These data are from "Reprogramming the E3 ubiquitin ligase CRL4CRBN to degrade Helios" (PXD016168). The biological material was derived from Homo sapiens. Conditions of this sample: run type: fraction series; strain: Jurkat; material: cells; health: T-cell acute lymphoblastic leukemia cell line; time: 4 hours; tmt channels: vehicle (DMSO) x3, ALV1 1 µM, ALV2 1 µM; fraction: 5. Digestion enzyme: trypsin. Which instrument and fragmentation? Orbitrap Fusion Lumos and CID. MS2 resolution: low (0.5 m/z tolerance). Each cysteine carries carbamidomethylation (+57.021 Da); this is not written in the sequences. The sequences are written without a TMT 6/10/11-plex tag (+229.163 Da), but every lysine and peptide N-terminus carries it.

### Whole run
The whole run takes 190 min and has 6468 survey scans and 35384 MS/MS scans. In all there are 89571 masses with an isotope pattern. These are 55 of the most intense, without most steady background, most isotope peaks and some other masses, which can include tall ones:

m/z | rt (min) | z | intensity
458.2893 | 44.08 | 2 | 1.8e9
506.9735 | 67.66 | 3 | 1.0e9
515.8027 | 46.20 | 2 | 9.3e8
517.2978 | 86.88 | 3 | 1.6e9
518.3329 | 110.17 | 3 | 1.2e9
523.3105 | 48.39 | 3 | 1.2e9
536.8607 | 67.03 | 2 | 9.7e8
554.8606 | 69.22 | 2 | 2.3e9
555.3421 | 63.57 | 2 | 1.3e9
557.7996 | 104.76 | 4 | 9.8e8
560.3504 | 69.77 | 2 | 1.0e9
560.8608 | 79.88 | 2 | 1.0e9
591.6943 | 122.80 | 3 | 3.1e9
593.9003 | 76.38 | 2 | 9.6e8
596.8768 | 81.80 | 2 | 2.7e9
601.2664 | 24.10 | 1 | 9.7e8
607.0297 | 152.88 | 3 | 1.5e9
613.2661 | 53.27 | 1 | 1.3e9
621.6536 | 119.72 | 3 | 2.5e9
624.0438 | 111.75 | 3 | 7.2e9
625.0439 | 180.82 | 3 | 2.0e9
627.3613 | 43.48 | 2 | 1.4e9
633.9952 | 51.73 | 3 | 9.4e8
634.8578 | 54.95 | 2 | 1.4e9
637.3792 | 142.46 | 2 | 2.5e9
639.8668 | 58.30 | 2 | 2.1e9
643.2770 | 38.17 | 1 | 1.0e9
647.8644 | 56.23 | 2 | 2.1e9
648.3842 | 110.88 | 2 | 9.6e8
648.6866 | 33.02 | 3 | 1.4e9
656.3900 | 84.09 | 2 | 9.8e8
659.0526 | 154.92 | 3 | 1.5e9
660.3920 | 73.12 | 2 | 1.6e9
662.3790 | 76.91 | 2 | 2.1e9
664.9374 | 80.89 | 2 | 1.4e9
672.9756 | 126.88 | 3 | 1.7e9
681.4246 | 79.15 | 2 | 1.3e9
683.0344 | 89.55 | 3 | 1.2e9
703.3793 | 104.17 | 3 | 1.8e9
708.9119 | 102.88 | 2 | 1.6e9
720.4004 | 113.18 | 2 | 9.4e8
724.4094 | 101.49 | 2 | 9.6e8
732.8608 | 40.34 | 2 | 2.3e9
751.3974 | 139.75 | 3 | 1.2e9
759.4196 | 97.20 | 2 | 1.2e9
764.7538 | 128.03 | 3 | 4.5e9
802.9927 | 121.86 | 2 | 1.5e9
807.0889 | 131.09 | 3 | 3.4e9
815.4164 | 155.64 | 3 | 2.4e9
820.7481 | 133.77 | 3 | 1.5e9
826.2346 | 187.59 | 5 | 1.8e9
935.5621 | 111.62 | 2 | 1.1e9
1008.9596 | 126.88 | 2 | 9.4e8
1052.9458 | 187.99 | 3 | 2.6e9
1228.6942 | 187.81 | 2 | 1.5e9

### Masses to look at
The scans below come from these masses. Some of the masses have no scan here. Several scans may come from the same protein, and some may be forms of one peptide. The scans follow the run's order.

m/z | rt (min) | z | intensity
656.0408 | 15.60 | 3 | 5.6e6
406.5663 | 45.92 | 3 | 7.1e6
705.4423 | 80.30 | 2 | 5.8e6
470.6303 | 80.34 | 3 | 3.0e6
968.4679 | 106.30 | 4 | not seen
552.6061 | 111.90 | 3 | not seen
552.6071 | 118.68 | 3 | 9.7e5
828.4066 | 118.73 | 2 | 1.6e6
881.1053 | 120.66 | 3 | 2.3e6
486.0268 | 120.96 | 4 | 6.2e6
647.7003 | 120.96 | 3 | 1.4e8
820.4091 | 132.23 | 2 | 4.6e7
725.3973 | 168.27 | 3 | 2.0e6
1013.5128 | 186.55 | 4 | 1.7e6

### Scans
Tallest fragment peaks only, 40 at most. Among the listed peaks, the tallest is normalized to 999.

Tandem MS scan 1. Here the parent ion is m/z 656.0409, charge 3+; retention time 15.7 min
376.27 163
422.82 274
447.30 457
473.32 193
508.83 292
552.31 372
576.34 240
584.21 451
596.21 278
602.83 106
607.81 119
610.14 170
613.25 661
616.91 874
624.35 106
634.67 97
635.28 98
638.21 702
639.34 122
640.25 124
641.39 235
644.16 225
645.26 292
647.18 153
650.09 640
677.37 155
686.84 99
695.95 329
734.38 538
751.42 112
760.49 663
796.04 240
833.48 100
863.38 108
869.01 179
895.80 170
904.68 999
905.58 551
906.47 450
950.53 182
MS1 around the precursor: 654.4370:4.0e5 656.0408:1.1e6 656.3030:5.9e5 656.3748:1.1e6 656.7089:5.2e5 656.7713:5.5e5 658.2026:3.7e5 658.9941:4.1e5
Ions assigned: b(8)^2 (616.91) | b(11)^2 (760.49) | precursor-18^3 (650.09) | y(5) (734.38) | y(2) (447.30) | b(7)^2 (552.31) | b(10)^2 (695.95) | b(9)^2 (645.26) | b(6)^2 (508.83) | b(4)^2 (422.82) | y(3) (576.34) | b(12)^2 (796.04) | b(2)-17 (641.39) | b(5)^2 (473.32) | y(7) (950.53) | y(1) (376.27) | y(4) (677.37) | b(8)-18^2 (607.81) | b(11)-18^2 (751.42) | y(6) (863.38) | y(12)^2 (833.48) | b(10)-18^2 (686.84)
Sequences that fit:
#1 AKGETASEGTEAK (prob. 0.99)
From: WD repeat and HMG-box DNA-binding protein 1 (WDHD1, O75717)

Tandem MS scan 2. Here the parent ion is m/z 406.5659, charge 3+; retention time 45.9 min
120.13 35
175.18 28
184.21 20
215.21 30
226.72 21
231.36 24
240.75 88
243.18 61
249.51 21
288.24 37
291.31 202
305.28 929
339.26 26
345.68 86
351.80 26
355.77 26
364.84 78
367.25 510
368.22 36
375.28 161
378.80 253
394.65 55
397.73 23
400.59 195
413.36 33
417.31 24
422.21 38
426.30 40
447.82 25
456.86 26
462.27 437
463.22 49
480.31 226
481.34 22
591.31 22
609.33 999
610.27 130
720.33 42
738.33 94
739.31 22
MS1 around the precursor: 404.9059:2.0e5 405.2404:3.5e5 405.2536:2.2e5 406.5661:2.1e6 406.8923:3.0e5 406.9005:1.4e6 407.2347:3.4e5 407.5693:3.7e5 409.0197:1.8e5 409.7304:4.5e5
Ions assigned: y(5) or b(3) (609.33) | y(5)^2 or b(3)^2 (305.28) | b(1) (367.25) | y(4) (462.27) | b(4)^2 (378.80) | b(2) (480.31) | precursor-18^3 (400.59) | y(3) (375.28) | y(6) (738.33) | b(2)^2 (240.75) | y(4) 13C (463.22) | y(6)-18 (720.33) | y(7)^2 (426.30) | b(5)^2 (422.21) | y(2) (288.24) | b(1) 13C (368.22) | immonium F (120.13) | y(1) (175.18) | a(1) (339.26) | b(2) 13C (481.34) | y(6) 13C (739.31)
Sequences that fit:
#1 HLEFSSLR (prob. 0.99)
From: Histone acetyltransferase p300 (EP300, Q09472)

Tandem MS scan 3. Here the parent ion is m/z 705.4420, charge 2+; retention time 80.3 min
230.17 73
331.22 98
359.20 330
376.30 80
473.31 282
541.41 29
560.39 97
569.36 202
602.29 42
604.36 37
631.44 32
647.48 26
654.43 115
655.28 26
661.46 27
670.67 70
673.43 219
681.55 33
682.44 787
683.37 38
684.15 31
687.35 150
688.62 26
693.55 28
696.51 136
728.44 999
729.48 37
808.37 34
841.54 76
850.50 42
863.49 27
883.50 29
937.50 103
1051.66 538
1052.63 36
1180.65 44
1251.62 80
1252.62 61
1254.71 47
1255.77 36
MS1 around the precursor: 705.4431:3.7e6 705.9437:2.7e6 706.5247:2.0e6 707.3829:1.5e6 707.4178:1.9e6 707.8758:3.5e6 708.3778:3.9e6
Ions assigned: y(5) (728.44) | b(4) (682.44) | y(8) (1051.66) | b(1) (359.20) | y(2) (473.31) | b(3) (569.36) | precursor-18^2 (696.51) | a(4) (654.43) | b(7) (937.50) | a(1) (331.22) | y(3) (560.39) | y(1) (376.30) | y(6) (841.54) | b(6) (850.50) | b(4) 13C (683.37) | y(5) 13C (729.48) | y(8) 13C (1052.63) | y(4) (631.44) | a(3) (541.41)
Sequences that fit:
#1 EPLIPASPK (prob. 0.99)
From: FH1/FH2 domain-containing protein 1 (FHOD1, Q9Y613)

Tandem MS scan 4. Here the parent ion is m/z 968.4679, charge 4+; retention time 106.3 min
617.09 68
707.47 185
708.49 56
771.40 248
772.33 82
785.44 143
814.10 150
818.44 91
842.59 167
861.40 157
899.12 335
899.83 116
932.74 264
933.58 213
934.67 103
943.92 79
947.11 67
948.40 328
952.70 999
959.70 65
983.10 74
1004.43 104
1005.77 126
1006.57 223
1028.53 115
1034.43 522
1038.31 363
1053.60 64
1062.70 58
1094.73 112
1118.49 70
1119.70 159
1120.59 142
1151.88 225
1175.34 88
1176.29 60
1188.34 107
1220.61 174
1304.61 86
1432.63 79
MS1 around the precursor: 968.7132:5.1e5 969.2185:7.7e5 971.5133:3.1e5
Ions assigned: b(25)^3 (1034.43) | y(18)^2 (1038.31) | b(14)^2 (899.12) | y(7) (771.40) | y(20)^2 (1151.88) | y(21)^2 (1220.61) | b(13)^2 (842.59) | b(5) (861.40) | y(21)^3 (814.10) | b(12)^2 (785.44) | y(24)^3 (899.83) | y(19)^2 (1094.73) | y(27)^3 or b(16)^2 (1004.43) | b(8) (1175.34) | y(7) 13C (772.33) | b(17)^2 (1053.60) | b(8) 13C (1176.29)
Sequences that fit:
#1 EEEEDGQEGSIHNLPLVTSQRPFYDGPM[Oxidation]PTPR (prob. 0.90)
From: WD repeat and HMG-box DNA-binding protein 1 (WDHD1, O75717)

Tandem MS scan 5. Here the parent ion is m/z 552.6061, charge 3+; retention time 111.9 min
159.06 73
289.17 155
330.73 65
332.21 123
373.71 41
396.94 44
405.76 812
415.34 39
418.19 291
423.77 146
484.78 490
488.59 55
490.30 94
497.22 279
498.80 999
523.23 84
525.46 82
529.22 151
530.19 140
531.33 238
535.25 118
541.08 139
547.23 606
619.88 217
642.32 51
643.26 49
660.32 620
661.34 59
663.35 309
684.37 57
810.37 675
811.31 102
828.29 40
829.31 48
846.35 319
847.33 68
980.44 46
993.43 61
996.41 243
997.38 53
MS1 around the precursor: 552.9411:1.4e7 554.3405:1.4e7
Ions assigned: b(6)^2 (498.80) | b(5)^2 (405.76) | b(5) (810.37) | y(5) (660.32) | y(4) (547.23) | y(6) (846.35) | b(4) or y(10)^2 (663.35) | y(3) (418.19) | y(7)^2 (497.22) | b(6) (996.41) | b(8)^2 (619.88) | y(2) (289.17) | y(4)-18 (529.22) | y(6)^2 (423.77) | b(4)^2 (332.21) | b(3) (535.25) | b(5) 13C (811.31) | immonium W (159.06) | y(6) 13C (847.33) | y(5)^2 (330.73) | y(7) (993.43) | y(5) 13C (661.34) | b(9)^2 (684.37) | b(6) 13C (997.38) | y(5)-18 (642.32) | y(6)-17 (829.31) | y(6)-18 (828.29)
Sequences that fit:
#1 TGFQM[Oxidation]WLEENR (prob. 0.99)
From: WD repeat and HMG-box DNA-binding protein 1 (WDHD1, O75717)

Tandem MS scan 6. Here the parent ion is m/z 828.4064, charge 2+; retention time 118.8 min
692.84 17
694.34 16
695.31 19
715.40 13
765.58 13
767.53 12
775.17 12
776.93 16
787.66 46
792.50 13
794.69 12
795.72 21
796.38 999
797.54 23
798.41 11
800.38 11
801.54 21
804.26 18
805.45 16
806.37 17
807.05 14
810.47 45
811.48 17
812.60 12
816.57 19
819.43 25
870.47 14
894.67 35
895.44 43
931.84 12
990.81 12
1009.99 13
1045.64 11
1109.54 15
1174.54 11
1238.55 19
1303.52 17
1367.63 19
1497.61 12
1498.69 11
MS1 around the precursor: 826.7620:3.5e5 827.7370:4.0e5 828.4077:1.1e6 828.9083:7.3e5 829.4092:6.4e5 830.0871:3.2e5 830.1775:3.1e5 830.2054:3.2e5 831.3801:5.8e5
Ions assigned: b(5) (810.47) | precursor-18^2 (819.43) | b(5) 13C (811.48)
Sequences that fit:
#1 TGFQM[Oxidation]WLEENR (prob. 0.90)
From: WD repeat and HMG-box DNA-binding protein 1 (WDHD1, O75717)

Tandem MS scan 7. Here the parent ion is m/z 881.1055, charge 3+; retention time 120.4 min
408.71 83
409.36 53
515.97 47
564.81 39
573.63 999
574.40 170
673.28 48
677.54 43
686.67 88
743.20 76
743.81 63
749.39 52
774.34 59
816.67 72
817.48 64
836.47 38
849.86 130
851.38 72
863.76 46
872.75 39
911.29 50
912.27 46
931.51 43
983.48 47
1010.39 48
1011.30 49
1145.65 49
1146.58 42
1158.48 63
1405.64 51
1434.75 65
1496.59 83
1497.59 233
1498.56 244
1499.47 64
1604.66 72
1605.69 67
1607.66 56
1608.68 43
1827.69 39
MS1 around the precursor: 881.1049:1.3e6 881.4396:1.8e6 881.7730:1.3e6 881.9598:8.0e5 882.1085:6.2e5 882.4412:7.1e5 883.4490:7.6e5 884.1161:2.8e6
Ions assigned: b(6)^2 (573.63) | b(8)^2 (686.67) | b(3)^2 (408.71) | y(12) (1496.59) | b(9)^2 (743.20) | y(7) (911.29) | b(6) (1145.65) | y(8) (1010.39) | b(5)^2 (515.97) | b(6) 13C (1146.58)
Sequences that fit:
#1 KNDTLDPELFVECTECGR (prob. 0.90)
From: Histone acetyltransferase p300 (EP300, Q09472)

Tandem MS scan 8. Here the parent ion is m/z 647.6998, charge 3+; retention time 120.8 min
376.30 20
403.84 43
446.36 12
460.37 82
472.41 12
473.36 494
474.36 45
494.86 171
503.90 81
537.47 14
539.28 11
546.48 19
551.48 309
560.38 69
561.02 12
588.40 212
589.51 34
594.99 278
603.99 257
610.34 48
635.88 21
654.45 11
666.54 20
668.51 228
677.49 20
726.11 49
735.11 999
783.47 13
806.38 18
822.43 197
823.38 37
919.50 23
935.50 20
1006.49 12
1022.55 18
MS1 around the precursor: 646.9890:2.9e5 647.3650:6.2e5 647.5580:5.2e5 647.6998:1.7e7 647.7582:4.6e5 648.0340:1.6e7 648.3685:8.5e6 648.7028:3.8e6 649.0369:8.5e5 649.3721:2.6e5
Ions assigned: b(12)^2 (735.11) | y(2) (473.36) | b(9)-18^2 (551.48) | b(10)-18^2 (594.99) | b(10)^2 (603.99) | b(11)-18^2 (668.51) | y(3) (588.40) | y(5) (822.43) | b(8)-18^2 (494.86) | b(7)^2 (460.37) | b(8)^2 (503.90) | b(9)^2 (560.38) | b(12)-18^2 (726.11) | b(4) (610.34) | y(2) 13C (474.36) | b(6)^2 (403.84) | y(5) 13C (823.38) | y(3) 13C (589.51) | b(7) (919.50) | b(11)^2 (677.49) | y(10)^2 (666.54) | y(1) (376.30) | y(6) (935.50) | y(7) (1022.55) | b(3) (539.28)
Sequences that fit:
#1 GHDAPVLSLSFDPK (prob. 0.99)
From: WD repeat and HMG-box DNA-binding protein 1 (WDHD1, O75717)

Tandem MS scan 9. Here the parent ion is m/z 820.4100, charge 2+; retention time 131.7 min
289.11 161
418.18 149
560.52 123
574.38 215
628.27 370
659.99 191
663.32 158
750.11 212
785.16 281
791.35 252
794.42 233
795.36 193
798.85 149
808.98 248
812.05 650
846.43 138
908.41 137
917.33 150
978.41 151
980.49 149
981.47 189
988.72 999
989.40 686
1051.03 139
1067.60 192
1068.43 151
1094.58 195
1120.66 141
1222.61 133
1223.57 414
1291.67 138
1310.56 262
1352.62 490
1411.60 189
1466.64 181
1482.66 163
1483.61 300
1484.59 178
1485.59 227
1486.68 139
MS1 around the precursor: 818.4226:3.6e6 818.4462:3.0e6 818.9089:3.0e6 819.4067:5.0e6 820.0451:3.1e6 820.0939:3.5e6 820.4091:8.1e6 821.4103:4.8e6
Compared with scan 5, this peptide measures about 15.99 Da lighter. The peaks in common include that scan's y(2), y(3) and y(6). Moved by the same mass: scan 5's b(5) to 794.42, b(6) to 980.49.
Ions assigned: b(5) (794.42) | y(2) (289.11) | b(4) (663.32) | b(6) (980.49) | y(3) (418.18) | y(6) (846.43) | b(8) (1222.61)
Sequences that fit:
#1 TGFQMWLEENR (prob. 0.99)
From: WD repeat and HMG-box DNA-binding protein 1 (WDHD1, O75717)

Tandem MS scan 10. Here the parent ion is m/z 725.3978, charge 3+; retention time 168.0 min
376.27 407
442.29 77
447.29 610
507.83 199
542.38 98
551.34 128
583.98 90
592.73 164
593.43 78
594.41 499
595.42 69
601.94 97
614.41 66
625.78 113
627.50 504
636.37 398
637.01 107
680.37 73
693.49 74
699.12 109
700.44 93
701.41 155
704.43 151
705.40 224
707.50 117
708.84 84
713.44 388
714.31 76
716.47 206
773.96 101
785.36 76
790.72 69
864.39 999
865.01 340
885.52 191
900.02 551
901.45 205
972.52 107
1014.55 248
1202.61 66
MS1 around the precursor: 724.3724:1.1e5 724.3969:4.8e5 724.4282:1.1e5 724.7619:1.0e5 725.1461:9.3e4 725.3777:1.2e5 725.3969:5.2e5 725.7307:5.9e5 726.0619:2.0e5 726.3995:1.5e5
Ions assigned: b(13)^2 (864.39) | y(2) (447.29) | b(14)^2 (900.02) | y(3) (594.41) | y(1) (376.27) | b(10)-18^2 (636.37) | b(7) (1014.55) | y(4)-17 (705.40) | b(6) (901.45) | b(7)^2 (507.83) | y(5) (885.52) | b(9)-18^2 (592.73) | b(4) (701.41) | y(4)-18 (704.43) | b(8)^2 (551.34) | y(6) (972.52) | b(8)-18^2 (542.38) | b(9)^2 (601.94) | y(3) 13C (595.42) | b(9) (1202.61)
Sequences that fit:
#1 DQDLSILSTSYQFAK (prob. 0.99)
From: Zinc finger FYVE domain-containing protein 16 (ZFYVE16, Q7Z3T8)

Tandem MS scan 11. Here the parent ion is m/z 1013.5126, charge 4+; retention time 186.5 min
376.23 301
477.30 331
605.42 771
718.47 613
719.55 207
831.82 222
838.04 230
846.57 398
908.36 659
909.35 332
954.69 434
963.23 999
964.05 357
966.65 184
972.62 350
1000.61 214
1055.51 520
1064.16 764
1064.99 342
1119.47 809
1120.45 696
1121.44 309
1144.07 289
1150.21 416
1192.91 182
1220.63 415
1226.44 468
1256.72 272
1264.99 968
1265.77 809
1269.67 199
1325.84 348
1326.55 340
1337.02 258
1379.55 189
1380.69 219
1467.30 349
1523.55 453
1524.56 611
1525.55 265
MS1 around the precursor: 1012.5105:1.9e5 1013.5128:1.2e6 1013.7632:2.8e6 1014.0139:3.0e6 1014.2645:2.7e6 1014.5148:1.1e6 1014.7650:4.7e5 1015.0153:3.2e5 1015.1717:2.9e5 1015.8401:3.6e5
Ions assigned: y(17)^2 (963.23) | y(22)^2 (1264.99) | b(8) (1119.47) | y(3) (605.42) | b(17)^2 (1064.16) | b(8) 13C (1120.45) | b(6) (908.36) | y(4) (718.47) | b(12) (1523.55) | y(5) (846.57) | b(22)^2 (1325.84) | b(6) 13C (909.35) | y(2) (477.30) | y(1) (376.23) | y(10)-17 (1256.72) | y(24)^2 (1337.02) | b(24)-18^2 (1380.69) | y(4) 13C (719.55) | b(10) (1379.55)
Sequences that fit:
#1 MGMMNNPNPYGSPYTQNPGQQIGASGLGLQIQTK (prob. 0.90)
From: Histone acetyltransferase p300 (EP300, Q09472)

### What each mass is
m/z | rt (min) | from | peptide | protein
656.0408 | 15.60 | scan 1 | AKGETASEGTEAK | WDHD1
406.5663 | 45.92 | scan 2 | HLEFSSLR | EP300
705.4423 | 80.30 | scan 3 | EPLIPASPK | FHOD1
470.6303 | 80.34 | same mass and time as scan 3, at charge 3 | EPLIPASPK | FHOD1
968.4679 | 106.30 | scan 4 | EEEEDGQEGSIHNLPLVTSQRPFYDGPM[Oxidation]PTPR | WDHD1
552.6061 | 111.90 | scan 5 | TGFQM[Oxidation]WLEENR | WDHD1
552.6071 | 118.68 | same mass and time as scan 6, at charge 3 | TGFQM[Oxidation]WLEENR | WDHD1
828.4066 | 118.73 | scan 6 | TGFQM[Oxidation]WLEENR | WDHD1
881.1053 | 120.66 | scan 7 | KNDTLDPELFVECTECGR | EP300
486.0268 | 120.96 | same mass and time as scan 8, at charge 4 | GHDAPVLSLSFDPK | WDHD1
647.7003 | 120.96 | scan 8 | GHDAPVLSLSFDPK | WDHD1
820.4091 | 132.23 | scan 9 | TGFQMWLEENR | WDHD1
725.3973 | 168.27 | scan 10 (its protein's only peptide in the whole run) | DQDLSILSTSYQFAK | ZFYVE16 (rests on one peptide)
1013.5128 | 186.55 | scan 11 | MGMMNNPNPYGSPYTQNPGQQIGASGLGLQIQTK | EP300

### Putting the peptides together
- Scans 1, 4, 5, 6, 8 and 9: 4 peptides of WD repeat and HMG-box DNA-binding protein 1 (WDHD1, O75717). These scans cover residues 134-147, 398-429, 1020-1030 and 1069-1081 of its 1129 residues.
- Scans 2, 7 and 11: 3 peptides of Histone acetyltransferase p300 (EP300, Q09472). These scans cover residues 244-277, 1235-1252 and 1638-1645 of its 2414 residues.